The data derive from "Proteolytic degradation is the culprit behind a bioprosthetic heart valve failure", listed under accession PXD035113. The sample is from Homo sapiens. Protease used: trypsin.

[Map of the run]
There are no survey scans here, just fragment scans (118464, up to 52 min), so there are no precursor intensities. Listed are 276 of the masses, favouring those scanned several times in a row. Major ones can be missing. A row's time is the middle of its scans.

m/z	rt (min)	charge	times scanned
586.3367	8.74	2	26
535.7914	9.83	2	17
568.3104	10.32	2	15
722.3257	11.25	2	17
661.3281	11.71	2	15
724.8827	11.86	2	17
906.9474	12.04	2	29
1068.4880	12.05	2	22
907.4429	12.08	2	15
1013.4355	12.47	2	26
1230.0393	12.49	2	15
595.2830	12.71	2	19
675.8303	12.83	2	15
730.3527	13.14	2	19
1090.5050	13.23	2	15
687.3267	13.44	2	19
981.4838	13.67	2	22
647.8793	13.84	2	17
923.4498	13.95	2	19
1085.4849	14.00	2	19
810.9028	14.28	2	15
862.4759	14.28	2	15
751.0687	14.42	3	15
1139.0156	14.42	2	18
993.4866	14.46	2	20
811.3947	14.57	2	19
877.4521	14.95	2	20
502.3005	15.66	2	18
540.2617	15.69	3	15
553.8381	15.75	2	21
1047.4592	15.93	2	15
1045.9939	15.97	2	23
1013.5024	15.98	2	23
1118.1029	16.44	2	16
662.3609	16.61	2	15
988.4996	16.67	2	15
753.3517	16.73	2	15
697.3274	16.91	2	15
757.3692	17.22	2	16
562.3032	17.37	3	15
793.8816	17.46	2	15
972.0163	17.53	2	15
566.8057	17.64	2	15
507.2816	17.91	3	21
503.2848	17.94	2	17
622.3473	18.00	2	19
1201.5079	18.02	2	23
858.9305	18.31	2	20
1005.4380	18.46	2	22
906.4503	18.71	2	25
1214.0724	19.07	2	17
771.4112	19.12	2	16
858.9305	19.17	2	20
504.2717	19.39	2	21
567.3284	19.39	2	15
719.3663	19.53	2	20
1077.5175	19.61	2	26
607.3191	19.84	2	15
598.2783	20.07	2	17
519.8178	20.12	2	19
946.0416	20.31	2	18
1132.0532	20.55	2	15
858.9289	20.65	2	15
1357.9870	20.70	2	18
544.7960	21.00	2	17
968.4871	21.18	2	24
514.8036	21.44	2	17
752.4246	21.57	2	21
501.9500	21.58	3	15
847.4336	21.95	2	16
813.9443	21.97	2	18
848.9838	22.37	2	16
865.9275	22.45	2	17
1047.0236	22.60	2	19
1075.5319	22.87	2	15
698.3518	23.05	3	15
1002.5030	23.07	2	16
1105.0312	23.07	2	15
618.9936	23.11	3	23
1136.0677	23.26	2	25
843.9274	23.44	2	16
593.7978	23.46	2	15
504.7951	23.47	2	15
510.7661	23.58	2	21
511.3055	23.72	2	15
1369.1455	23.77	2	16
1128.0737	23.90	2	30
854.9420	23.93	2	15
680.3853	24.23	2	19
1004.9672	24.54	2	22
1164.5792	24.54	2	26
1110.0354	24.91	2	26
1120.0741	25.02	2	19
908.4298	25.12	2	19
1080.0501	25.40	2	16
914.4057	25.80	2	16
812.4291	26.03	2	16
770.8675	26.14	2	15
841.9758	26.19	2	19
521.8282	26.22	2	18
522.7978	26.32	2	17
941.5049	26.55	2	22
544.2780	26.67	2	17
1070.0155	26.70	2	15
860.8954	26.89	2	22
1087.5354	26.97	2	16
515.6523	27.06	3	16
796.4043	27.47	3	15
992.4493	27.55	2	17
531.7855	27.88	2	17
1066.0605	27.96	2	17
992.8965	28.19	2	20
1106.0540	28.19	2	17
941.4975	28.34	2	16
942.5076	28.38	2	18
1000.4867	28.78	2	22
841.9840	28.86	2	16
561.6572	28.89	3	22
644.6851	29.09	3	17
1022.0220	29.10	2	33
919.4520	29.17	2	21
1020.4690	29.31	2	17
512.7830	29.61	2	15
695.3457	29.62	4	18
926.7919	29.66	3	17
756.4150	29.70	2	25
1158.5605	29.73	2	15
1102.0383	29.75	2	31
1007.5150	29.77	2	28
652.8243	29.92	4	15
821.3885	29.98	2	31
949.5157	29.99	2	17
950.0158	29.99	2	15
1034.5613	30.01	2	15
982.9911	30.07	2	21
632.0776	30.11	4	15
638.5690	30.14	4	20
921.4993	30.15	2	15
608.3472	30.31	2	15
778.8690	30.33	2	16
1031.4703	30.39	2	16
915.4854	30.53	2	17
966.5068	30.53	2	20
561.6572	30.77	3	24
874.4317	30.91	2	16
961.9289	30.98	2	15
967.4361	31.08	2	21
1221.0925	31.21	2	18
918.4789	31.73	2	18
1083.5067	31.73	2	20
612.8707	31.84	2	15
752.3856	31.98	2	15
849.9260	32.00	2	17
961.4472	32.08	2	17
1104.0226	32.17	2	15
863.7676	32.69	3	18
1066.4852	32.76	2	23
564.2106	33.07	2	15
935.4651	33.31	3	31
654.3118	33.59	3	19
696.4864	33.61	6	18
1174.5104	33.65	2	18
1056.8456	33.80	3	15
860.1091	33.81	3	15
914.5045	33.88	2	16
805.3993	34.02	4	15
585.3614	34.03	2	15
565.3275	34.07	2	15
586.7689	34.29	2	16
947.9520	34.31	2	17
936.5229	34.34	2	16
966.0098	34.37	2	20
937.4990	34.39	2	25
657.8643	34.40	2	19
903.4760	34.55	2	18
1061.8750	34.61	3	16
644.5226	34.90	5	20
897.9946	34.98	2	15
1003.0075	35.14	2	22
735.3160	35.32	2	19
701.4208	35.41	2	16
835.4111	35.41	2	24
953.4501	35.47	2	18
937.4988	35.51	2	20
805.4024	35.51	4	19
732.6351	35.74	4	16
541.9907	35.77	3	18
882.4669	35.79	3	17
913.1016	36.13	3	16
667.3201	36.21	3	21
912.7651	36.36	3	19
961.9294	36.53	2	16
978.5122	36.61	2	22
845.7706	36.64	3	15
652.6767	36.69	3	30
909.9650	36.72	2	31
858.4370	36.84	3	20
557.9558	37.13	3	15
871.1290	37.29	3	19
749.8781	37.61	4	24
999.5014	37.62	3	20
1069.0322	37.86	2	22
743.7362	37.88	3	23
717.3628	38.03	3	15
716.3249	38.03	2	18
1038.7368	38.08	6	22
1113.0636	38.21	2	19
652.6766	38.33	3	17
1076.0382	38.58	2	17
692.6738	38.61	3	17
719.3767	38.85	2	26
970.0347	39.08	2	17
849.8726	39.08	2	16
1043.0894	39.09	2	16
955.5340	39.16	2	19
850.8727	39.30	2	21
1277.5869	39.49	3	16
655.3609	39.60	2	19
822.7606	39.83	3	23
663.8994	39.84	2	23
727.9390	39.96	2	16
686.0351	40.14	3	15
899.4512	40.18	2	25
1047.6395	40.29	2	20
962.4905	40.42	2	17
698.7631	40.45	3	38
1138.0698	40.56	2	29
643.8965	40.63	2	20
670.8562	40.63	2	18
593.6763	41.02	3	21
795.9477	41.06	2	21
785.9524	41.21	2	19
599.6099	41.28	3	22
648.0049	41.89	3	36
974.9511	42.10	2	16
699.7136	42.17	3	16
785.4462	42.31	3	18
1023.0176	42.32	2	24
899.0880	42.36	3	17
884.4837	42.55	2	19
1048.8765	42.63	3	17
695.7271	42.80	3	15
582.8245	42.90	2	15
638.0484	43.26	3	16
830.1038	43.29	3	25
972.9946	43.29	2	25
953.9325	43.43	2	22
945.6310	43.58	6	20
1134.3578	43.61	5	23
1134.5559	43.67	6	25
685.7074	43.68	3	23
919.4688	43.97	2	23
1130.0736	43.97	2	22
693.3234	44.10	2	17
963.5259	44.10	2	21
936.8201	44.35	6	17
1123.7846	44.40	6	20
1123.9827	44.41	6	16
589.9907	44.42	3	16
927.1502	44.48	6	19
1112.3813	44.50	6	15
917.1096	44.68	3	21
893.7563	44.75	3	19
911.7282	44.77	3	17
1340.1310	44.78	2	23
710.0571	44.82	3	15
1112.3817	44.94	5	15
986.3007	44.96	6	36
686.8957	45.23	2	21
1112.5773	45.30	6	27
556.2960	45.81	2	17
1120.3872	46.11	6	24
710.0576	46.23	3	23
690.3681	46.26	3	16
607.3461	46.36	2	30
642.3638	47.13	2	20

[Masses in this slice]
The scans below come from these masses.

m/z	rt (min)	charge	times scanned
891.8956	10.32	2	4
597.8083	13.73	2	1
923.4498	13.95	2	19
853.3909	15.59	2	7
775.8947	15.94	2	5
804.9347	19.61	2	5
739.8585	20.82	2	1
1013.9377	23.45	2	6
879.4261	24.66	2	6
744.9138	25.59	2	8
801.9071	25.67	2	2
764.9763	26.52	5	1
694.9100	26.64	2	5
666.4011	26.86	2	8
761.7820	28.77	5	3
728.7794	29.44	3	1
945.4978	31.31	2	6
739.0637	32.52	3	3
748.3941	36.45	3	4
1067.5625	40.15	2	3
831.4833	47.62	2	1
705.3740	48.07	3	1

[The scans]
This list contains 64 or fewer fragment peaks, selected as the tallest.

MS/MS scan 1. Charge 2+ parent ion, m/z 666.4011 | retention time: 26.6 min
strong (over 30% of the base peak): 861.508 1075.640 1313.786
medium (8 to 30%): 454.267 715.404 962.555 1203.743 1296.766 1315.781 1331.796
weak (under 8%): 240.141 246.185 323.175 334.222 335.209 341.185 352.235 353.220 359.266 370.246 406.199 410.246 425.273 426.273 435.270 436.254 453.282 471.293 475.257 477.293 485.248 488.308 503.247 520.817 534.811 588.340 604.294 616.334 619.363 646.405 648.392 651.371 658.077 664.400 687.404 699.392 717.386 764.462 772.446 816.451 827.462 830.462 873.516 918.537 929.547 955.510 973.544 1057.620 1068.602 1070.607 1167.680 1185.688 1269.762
Peak labels:
- y3+, 359.27
- y4+, 488.31
- y5+, 651.37
- y6+, 764.46
- y7+, 861.51
- y8+, 962.56
- y9+, 1075.64
- y10+, 1203.74
- b3+, 370.25
- b4+, 471.29
- b8+, 973.54
- b10+, 1185.69
- b3-H2O+, 352.24
- b3-NH3+, 353.22
- b4-H2O+, 453.28
- b4-NH3+, 454.27
- b6-NH3+, 664.40
- b7-NH3+, 827.46
- b9-H2O+, 1068.60
- b9-H2O++, 534.81
- b10-H2O+, 1167.68
- precursor+, 1331.80
- int(LYE), 406.20
- int(LTPL), 425.27
- int(TPLY), 475.26
- int(PLYE), 503.25
- int(PLYEL), 616.33
- int(PLYELV), 715.40
Best match: QKLTPLYELVK, very high, 99%

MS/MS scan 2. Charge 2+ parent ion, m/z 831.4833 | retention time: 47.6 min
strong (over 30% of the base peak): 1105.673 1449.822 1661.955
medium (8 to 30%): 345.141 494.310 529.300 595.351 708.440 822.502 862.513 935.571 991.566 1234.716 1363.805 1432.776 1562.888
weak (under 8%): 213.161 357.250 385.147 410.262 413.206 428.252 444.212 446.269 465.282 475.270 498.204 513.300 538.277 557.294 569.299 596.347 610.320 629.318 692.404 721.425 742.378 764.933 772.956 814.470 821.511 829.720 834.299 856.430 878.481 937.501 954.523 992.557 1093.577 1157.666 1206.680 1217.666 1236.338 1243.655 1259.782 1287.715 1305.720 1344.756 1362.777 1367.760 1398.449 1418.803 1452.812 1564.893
Peak labels:
- y3+, 357.25
- y4+, 494.31
- y5+, 595.35
- y6+, 708.44
- y8+, 935.57
- y10+, 1105.67
- y11+, 1234.72
- y12+, 1362.78
- y13+, 1449.82
- y14+, 1562.89
- b2+, 213.16
- b4+, 428.25
- b5+, 557.29
- b9+, 954.52
- b12+, 1305.72
- b13+, 1418.80
- y12-H2O+, 1344.76
- y13-NH3+, 1432.78
- b9-NH3+, 937.50
- b12-H2O+, 1287.72
- a5+, 529.30
- precursor+, 1661.96
- int(SQE), 345.14
- int(ILTH), 465.28
Best match: VLSQEGINILTHLPK, very high, 99%

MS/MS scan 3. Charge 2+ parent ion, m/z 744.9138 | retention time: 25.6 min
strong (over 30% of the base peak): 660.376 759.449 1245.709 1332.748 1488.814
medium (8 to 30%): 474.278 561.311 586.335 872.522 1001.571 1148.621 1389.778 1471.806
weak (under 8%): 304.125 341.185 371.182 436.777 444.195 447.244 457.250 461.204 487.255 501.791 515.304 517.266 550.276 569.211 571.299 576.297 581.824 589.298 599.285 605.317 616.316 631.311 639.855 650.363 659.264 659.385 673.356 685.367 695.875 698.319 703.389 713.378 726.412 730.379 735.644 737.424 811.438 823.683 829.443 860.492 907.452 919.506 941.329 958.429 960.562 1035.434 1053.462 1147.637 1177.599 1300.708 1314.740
Peak labels:
- y4+, 474.28
- y5+, 561.31
- y6+, 660.38
- y7+, 759.45
- y8+, 872.52
- y8++, 436.78
- y9+, 1001.57
- y10+, 1148.62
- y11+, 1245.71
- y12+, 1332.75
- b4+, 341.19
- b7+, 730.38
- b8+, 829.44
- y4-NH3+, 457.25
- y12-H2O+, 1314.74
- b6-H2O+, 599.29
- b8-H2O+, 811.44
- precursor+, 1488.81
- int(SPFE), 461.20
- int(PFEL), 487.26
Best match: VGSPFELVVSGNKR, very high, 99%

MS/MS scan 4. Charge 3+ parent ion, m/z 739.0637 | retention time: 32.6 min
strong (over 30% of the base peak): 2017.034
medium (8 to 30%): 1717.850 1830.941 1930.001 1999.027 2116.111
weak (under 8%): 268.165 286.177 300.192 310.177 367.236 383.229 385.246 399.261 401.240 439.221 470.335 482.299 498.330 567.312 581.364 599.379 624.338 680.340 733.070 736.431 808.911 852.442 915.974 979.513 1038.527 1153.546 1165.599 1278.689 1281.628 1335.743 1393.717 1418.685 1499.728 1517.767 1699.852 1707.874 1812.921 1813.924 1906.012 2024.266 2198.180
Peak labels:
- y2+, 310.18
- y3+, 439.22
- y4+, 567.31
- y5+, 624.34
- y7+, 852.44
- y8+, 1038.53
- y9+, 1153.55
- y10+, 1281.63
- y11+, 1418.69
- y13++, 808.91
- y14+, 1717.85
- y15+, 1830.94
- y15++, 915.97
- y16+, 1930.00
- y17+, 2017.03
- y18+, 2116.11
- b3+, 286.18
- b4+, 385.25
- b5+, 498.33
- b6+, 599.38
- b17+, 1906.01
- y12-H2O+, 1499.73
- y14-H2O+, 1699.85
- y15-H2O+, 1812.92
- y15-NH3+, 1813.92
- y17-H2O+, 1999.03
- b3-H2O+, 268.17
- b4-H2O+, 367.24
- b6-H2O+, 581.36
- a5+, 470.34
- precursor-H2O+++, 733.07
- int(SVL), 300.19
- int(VSVL), 399.26
- int(SVLT), 401.24
Best match: VVSVLTVVHQDWLN(deam)GKEYK, very high, 98%

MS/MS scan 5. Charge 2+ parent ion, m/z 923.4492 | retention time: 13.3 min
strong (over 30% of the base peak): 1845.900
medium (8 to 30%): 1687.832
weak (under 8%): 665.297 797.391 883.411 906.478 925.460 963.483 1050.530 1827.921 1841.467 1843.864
Peak labels:
- y10+, 906.48
- y11+, 963.48
- y12+, 1050.53
- y19+, 1687.83
- b10+, 883.41
- b8-H2O+, 665.30
- precursor+, 1845.90
Best match: TGP(ox)P(ox)GPSGISGPP(ox)GPP(ox)GPAGK, very low, 15% / TGPP(ox)GP(ox)SGISGPP(ox)GPP(ox)GPAGK, very low, 15%

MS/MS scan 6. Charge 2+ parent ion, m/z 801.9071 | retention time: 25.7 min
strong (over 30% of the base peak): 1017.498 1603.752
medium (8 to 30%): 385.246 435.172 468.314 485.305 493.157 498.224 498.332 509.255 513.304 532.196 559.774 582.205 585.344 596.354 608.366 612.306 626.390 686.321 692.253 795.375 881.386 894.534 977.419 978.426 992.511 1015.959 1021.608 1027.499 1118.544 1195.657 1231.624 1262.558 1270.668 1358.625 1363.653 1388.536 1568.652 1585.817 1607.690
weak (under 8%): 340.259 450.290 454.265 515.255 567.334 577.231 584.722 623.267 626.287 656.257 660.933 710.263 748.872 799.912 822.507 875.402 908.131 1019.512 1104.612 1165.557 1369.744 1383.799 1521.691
Peak labels:
- y4+, 435.17
- y5+, 582.21
- y6+, 710.26
- y9+, 977.42
- b3+, 340.26
- b4+, 468.31
- b6+, 626.39
- b8+, 822.51
- b10+, 1021.61
- y6-H2O+, 692.25
- y13-H2O+, 1358.63
- b6-H2O+, 608.37
- y9+ 13C, 978.43
Best match: ILLQGTPVAQM(ox)TEDA, very high, 99%

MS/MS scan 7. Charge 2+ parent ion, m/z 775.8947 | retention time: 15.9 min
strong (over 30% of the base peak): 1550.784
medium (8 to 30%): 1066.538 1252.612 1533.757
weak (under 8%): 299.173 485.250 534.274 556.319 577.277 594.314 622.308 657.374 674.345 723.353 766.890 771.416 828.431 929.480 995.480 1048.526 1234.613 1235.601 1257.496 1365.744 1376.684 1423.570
Peak labels:
- y5+, 556.32
- y6+, 657.37
- y7+, 771.42
- y8+, 828.43
- y9+, 929.48
- y10+, 1066.54
- y11+, 1252.61
- b3+, 299.17
- b4+, 485.25
- b5+, 622.31
- b6+, 723.35
- b9+, 995.48
- b13+, 1376.68
- y10-H2O+, 1048.53
- y11-H2O+, 1234.61
- y11-NH3+, 1235.60
- y12-H2O++, 674.35
- a5+, 594.31
- precursor-H2O++, 766.89
- precursor+, 1550.78
Best match: NALWHTGNTPGQVR, very high, 99%

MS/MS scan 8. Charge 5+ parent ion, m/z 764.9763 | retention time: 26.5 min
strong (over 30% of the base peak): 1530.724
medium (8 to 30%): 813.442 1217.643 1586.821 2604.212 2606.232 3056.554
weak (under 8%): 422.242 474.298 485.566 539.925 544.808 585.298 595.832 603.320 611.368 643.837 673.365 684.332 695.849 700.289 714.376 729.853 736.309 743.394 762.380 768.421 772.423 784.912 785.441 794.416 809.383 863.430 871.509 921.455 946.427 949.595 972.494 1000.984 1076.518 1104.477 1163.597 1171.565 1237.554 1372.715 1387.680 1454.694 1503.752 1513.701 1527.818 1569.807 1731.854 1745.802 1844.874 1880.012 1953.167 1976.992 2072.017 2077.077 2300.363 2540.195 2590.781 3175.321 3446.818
Peak labels:
- y4+, 474.30
- y5+, 611.37
- y11++, 684.33
- y12+, 1454.69
- y12+++, 485.57
- y13++, 809.38
- y13+++, 539.93
- y14+, 1745.80
- y15+, 1844.87
- y17++, 1000.98
- y18+, 2072.02
- y23+, 2604.21
- b6+, 714.38
- b7+, 813.44
- b9++, 544.81
- b10+, 1217.64
- b14+, 1586.82
- b18+, 1976.99
- b14-NH3+, 1569.81
- b14-H2O++, 784.91
- b15-H2O+, 1731.85
Best match: LSRDELVKFEPGQSYAGVVQYSHSQM(ox)QEHVSLR, high, 90%

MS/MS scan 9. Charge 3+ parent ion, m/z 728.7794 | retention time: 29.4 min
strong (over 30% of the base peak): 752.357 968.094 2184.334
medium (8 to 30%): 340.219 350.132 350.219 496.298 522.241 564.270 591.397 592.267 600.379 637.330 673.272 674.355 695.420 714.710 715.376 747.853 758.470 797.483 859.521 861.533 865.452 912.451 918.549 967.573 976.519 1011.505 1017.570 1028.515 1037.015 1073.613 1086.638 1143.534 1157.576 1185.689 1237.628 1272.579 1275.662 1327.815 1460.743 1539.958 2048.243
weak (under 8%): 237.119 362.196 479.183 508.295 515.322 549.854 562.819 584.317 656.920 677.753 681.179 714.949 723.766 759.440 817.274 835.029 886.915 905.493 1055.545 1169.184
Peak labels:
- y9+, 1086.64
- y10+, 1185.69
- y14++, 797.48
- y15++, 861.53
- b3+, 350.22
- b5+, 591.40
- b10++, 549.85
- b11++, 600.38
- b12+, 1327.82
- b14+, 1539.96
- y8-H2O+, 967.57
- precursor+, 2184.33
Best match: HIVLKPPTIVTQVIEVNKR, high, 90%

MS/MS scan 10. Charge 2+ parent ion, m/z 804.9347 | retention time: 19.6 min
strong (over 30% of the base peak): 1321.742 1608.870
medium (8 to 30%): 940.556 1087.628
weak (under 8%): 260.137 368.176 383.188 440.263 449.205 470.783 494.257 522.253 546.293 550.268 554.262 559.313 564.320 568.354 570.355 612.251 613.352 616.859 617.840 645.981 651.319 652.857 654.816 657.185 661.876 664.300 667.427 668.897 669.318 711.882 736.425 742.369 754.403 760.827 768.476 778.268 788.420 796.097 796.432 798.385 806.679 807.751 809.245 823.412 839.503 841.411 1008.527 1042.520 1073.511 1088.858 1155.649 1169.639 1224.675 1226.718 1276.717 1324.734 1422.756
Peak labels:
- y4+, 440.26
- y5+, 568.35
- y6+, 667.43
- y7+, 768.48
- y8+, 839.50
- y9+, 940.56
- y9++, 470.78
- y10+, 1087.63
- y11+, 1224.68
- y12+, 1321.74
- y13++, 754.40
- b4+, 522.25
- b5+, 669.32
- b7+, 841.41
- b12+, 1422.76
- b12++, 711.88
- y12-NH3++, 652.86
- a2+, 260.14
- precursor-NH3++, 796.43
- precursor+, 1608.87
Best match: TWPHFTATVKPRPA, very high, 99%

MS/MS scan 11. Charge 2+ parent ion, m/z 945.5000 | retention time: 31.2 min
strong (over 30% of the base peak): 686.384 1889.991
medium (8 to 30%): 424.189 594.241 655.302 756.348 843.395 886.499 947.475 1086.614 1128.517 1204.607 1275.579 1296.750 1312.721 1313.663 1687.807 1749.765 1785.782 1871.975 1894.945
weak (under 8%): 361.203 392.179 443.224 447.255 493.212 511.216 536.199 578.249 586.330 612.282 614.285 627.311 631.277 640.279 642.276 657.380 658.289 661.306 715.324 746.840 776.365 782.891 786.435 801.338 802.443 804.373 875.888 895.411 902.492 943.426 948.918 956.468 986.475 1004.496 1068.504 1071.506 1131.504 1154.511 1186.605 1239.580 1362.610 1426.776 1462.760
Peak labels: none made
Best match: not identified

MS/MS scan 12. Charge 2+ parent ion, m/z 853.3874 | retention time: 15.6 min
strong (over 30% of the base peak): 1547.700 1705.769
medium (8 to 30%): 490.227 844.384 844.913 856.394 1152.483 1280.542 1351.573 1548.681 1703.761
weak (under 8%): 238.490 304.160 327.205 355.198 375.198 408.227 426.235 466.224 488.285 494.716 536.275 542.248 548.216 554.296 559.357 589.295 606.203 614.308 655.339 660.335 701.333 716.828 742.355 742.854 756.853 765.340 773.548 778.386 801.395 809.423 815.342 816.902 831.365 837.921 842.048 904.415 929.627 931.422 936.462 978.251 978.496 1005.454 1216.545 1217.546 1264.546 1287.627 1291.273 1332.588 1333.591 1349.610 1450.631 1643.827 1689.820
Peak labels:
- y2+, 304.16
- y3+, 375.20
- y4+, 490.23
- y5+, 589.30
- y6+, 660.34
- y8+, 904.42
- y9+, 1005.45
- y10+, 1152.48
- y11+, 1280.54
- y12+, 1351.57
- y13+, 1450.63
- y14+, 1547.70
- b4+, 355.20
- b5+, 426.24
- b6+, 554.30
- b7+, 701.33
- b9+, 931.42
- b12+, 1216.55
- y9-NH3++, 494.72
- y12-H2O+, 1333.59
- y13-H2O++, 716.83
- y14-H2O++, 765.34
- b5-H2O+, 408.23
- b6-H2O+, 536.28
- a4+, 327.21
- precursor-H2O++, 844.38
- precursor+, 1705.77
Best match: GTPVAQM(ox)TEDAVDAER, very high, 99%

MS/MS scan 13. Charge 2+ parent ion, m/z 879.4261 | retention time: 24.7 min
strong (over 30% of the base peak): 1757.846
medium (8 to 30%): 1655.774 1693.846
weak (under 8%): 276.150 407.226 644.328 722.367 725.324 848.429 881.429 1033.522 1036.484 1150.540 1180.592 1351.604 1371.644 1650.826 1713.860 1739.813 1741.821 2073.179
Peak labels:
- y3+, 407.23
- y6+, 722.37
- y9+, 1033.52
- y10+, 1180.59
- b6+, 725.32
- b9+, 1036.48
- b12+, 1351.60
Best match: KM(ox)TSNFPVDLSDYPK, high, 90%

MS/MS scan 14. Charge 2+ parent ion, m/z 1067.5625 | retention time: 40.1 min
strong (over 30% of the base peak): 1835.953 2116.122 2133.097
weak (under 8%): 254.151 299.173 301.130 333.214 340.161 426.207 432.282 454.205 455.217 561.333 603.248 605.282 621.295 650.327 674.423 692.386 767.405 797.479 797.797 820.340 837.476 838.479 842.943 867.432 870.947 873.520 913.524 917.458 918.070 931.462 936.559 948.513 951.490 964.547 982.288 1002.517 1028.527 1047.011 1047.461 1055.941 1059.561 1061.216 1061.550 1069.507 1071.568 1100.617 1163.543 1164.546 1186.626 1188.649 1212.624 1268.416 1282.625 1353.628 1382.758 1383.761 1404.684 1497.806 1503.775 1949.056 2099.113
Peak labels:
- y3+, 333.21
- y4+, 432.28
- y5+, 561.33
- y7+, 837.48
- y10+, 1186.63
- y12+, 1382.76
- y17+, 1835.95
- y18+, 1949.06
- b2+, 299.17
- b6-NH3+, 621.30
- b9-NH3+, 931.46
- int(QNP), 340.16
- int(PGGQN), 454.21
- y12+ 13C, 1383.76
Best match: (cam)-QLPGGQNPVSYVYLEVVSK, low, 40%

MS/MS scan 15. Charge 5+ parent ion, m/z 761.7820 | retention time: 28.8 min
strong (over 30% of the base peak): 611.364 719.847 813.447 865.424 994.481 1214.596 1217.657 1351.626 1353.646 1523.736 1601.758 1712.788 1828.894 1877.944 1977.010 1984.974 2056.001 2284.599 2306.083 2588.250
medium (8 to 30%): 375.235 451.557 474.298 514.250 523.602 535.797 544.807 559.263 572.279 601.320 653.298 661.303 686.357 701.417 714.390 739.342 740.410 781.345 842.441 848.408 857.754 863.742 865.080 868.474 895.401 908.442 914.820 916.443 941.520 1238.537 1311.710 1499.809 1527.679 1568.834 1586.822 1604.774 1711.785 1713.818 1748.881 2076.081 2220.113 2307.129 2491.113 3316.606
Compared with scan 8, the neutral mass is about 15.97 Da lighter. The peaks in common include that scan's b6+, b7+, b9++, b10+, b14+, b18+, y4+ and y5+. Moved by the same mass: that scan's y15+ to 1828.89, y23+ to 2588.25.
Peak labels:
- y3+, 375.24
- y4+, 474.30
- y5+, 611.36
- y6+, 740.41
- y7+, 868.47
- y10+, 1214.60
- y12++, 719.85
- y13+, 1601.76
- y14++, 865.42
- y15+, 1828.89
- y17+, 1984.97
- y18+, 2056.00
- y20+, 2306.08
- y23+, 2588.25
- b6+, 714.39
- b7+, 813.45
- b9++, 544.81
- b10+, 1217.66
- b12++, 686.36
- b13+, 1499.81
- b14+, 1586.82
- b17+, 1877.94
- b18+, 1977.01
- b19+, 2076.08
- y14-H2O+, 1711.79
- y14-NH3+, 1712.79
- y29-NH3+, 3316.61
- b9-H2O++, 535.80
- b14-H2O+, 1568.83
Best match: LSRDELVKFEPGQSYAGVVQYSHSQMQEHVSLR, very high, 99%

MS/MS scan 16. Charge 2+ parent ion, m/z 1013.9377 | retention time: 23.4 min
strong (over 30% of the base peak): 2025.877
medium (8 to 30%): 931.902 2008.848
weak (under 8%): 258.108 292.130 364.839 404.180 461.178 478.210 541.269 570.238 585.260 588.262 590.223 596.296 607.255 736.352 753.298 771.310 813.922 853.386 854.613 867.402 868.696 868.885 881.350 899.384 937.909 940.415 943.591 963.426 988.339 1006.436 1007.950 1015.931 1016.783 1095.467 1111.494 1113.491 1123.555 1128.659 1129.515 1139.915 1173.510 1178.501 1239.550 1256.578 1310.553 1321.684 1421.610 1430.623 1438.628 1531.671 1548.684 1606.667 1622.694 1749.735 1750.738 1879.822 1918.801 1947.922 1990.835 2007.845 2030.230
Peak labels:
- b2+, 292.13
- b3+, 478.21
- b4+, 607.26
- b8+, 1173.51
- b9+, 1310.55
- b10+, 1438.63
- b12+, 1622.69
- b13+, 1750.74
- b14+, 1879.82
- b14++, 940.42
- y9-H2O+, 1111.49
- y10-H2O+, 1239.55
- y12-H2O+, 1531.67
- b3-NH3+, 461.18
- b4-NH3+, 590.22
- b5-NH3+, 753.30
- b6-NH3+, 881.35
- b10-NH3+, 1421.61
- b14-NH3++, 931.90
Best match: QYWEYQFQHQPSQEE, high, 90%

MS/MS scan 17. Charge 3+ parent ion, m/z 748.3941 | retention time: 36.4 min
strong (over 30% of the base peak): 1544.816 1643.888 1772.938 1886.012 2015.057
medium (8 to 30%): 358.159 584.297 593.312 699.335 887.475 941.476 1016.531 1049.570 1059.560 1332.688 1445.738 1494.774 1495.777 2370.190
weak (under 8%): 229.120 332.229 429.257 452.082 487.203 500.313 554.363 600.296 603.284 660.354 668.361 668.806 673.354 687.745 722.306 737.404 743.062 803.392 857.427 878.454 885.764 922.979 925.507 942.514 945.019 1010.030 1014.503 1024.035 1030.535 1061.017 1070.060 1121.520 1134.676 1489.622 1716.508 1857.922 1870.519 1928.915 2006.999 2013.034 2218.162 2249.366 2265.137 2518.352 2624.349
Peak labels:
- y3+, 332.23
- y10++, 593.31
- y11+, 1332.69
- y12+, 1445.74
- y13+, 1544.82
- y14+, 1643.89
- y15+, 1772.94
- y16+, 1886.01
- y17+, 2015.06
- b2+, 229.12
- b3+, 358.16
- b5+, 600.30
- y15-NH3++, 878.45
Best match: DLEIEVVLFHPNYNIN(deam)GKK, moderate, 75% / DLEIEVVLFHPN(deam)YNINGKK, very low, 5% / DLEIEVVLFHPNYN(deam)INGKK, very low, 5%

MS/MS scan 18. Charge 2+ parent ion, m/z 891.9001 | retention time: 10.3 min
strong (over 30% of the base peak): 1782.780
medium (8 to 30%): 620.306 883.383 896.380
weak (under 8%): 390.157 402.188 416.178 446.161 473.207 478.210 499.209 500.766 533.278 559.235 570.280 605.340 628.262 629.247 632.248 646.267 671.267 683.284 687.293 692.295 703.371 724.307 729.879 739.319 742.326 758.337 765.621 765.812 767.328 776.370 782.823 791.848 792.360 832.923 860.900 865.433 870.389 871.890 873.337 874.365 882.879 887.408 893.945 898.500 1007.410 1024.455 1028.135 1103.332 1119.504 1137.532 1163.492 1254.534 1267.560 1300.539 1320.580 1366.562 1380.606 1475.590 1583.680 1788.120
Peak labels:
- y5+, 533.28
- y6+, 620.31
- y7+, 767.33
- y8+, 896.38
- y9+, 1024.46
- y10+, 1137.53
- y12+, 1380.61
- y14++, 791.85
- b6+, 646.27
- b8+, 887.41
- b10+, 1163.49
- y9-NH3+, 1007.41
- y10-H2O+, 1119.50
- y13-H2O++, 739.32
- y14-H2O++, 782.82
- b5-H2O+, 499.21
- b6-H2O+, 628.26
- b6-NH3+, 629.25
- b7-NH3+, 742.33
- b8-NH3+, 870.39
- b13-NH3+, 1475.59
- precursor-H2O++, 882.88
- precursor-NH3++, 883.38
- precursor+, 1782.78
- int(VSDN), 416.18
Best match: TVSDNELQEM(ox)SNQGSK, high, 90%

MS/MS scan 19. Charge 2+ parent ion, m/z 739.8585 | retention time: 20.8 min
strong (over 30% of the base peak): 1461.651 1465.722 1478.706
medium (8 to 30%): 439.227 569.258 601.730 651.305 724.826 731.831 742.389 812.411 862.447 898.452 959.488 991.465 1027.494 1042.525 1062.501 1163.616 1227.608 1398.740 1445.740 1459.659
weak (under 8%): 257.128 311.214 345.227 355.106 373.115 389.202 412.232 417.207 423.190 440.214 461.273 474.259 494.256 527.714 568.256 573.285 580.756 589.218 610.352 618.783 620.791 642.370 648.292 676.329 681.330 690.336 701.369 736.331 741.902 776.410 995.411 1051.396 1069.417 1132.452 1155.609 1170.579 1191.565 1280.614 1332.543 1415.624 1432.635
Peak labels:
- y6+, 676.33
- y9+, 991.47
- y10+, 1062.50
- y12+, 1280.61
- b4+, 417.21
- y11-H2O+, 1191.57
- precursor+, 1478.71
Best match: TPAFAESVTEGDVR, high, 90%

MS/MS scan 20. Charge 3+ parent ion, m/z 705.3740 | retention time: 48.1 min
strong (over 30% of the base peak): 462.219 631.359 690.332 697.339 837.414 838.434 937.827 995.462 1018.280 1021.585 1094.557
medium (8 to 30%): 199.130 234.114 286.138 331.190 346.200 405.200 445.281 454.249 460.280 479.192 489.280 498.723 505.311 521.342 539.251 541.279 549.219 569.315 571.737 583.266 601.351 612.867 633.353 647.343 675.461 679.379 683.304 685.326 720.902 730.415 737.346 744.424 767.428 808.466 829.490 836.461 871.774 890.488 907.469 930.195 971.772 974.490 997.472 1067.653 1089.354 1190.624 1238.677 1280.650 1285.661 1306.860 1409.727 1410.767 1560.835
Peak labels:
- y3+, 405.20
- y4+, 462.22
- y6+, 690.33
- y7+, 837.41
- y9+, 995.46
- y10+, 1094.56
- b7+, 836.46
- y10-NH3++, 539.25
- a7+, 808.47
Best match: YILDFIAALVSAFDIGEEK, high, 90%

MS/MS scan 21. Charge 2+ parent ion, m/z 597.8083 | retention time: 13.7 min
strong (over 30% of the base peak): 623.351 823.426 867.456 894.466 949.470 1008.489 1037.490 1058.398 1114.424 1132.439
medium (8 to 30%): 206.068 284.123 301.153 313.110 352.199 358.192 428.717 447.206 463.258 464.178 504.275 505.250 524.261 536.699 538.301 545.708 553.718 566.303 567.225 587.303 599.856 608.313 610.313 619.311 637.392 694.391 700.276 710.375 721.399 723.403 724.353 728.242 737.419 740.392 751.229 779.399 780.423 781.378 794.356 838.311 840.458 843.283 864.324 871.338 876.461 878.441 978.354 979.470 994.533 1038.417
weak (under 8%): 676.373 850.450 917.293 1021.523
Peak labels:
- y3+, 301.15
- y6+, 608.31
- y7+, 721.40
- y10+, 994.53
- b6+, 587.30
- b7+, 724.35
- b8+, 823.43
- b9+, 894.47
- y3-NH3+, 284.12
- b9-H2O+, 876.46
- int(TLH), 352.20
Best match: AEATTLHVAPQG, very high, 99%

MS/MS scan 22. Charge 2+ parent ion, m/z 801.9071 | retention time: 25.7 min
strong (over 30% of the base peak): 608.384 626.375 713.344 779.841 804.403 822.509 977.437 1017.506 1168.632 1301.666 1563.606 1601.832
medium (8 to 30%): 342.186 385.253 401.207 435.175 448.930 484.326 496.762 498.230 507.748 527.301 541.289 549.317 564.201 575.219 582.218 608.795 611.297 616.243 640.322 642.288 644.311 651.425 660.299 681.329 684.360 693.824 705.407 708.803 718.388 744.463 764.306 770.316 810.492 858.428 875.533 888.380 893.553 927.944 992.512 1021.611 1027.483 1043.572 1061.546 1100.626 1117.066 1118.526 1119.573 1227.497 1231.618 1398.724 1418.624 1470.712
Same precursor as scan 6 and at about the same time. Shared peaks include scan 6's b6+, b8+, b10+, y4+, y5+ and y9+.
Peak labels:
- y4+, 435.18
- y5+, 582.22
- y9+, 977.44
- b6+, 626.38
- b8+, 822.51
- b9+, 893.55
- b10+, 1021.61
- b11+, 1168.63
- b13+, 1398.72
- y5-H2O+, 564.20
- b6-H2O+, 608.38
- b9-H2O+, 875.53
- int(PVAQM(ox)T), 644.31
Best match: ILLQGTPVAQM(ox)TEDA, moderate, 70%

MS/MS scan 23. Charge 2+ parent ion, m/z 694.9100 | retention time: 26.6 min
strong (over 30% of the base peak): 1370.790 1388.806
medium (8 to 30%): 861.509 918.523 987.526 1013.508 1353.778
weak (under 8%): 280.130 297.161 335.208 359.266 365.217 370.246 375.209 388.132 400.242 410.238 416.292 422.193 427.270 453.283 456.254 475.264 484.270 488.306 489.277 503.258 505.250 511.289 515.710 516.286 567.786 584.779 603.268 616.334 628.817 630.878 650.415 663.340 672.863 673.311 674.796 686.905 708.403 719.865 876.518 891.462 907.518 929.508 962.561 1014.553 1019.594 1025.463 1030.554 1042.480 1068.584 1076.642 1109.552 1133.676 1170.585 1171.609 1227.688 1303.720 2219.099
Peak labels:
- y3+, 359.27
- y4+, 488.31
- y7+, 861.51
- y8+, 962.56
- y10++, 630.88
- b3+, 427.27
- b8+, 1030.55
- b2-NH3+, 297.16
- b3-NH3+, 410.24
- b4-NH3+, 511.29
Best match: QK(cam)LTPLYELVK, very low, 30% / (cam)-QKLTPLYELVK, very low, 10%

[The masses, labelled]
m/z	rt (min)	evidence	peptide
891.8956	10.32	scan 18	TVSDNELQEM(ox)SNQGSK
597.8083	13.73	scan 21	AEATTLHVAPQG
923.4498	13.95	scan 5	TGP(ox)P(ox)GPSGISGPP(ox)GPP(ox)GPAGK (only a guess)
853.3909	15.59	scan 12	GTPVAQM(ox)TEDAVDAER
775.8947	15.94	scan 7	NALWHTGNTPGQVR
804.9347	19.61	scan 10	TWPHFTATVKPRPA
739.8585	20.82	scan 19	TPAFAESVTEGDVR
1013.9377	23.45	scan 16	QYWEYQFQHQPSQEE
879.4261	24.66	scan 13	KM(ox)TSNFPVDLSDYPK
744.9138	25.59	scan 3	VGSPFELVVSGNKR
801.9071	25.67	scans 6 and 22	ILLQGTPVAQM(ox)TEDA
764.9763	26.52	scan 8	LSRDELVKFEPGQSYAGVVQYSHSQM(ox)QEHVSLR
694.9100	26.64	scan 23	QK(cam)LTPLYELVK (only a guess)
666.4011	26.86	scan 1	QKLTPLYELVK
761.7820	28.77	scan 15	LSRDELVKFEPGQSYAGVVQYSHSQMQEHVSLR
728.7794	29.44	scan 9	HIVLKPPTIVTQVIEVNKR
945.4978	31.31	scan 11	unknown
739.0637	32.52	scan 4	VVSVLTVVHQDWLN(deam)GKEYK
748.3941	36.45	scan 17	DLEIEVVLFHPNYNIN(deam)GKK (site uncertain)
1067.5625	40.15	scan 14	(cam)-QLPGGQNPVSYVYLEVVSK (only a guess)
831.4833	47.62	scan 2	VLSQEGINILTHLPK
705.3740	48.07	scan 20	YILDFIAALVSAFDIGEEK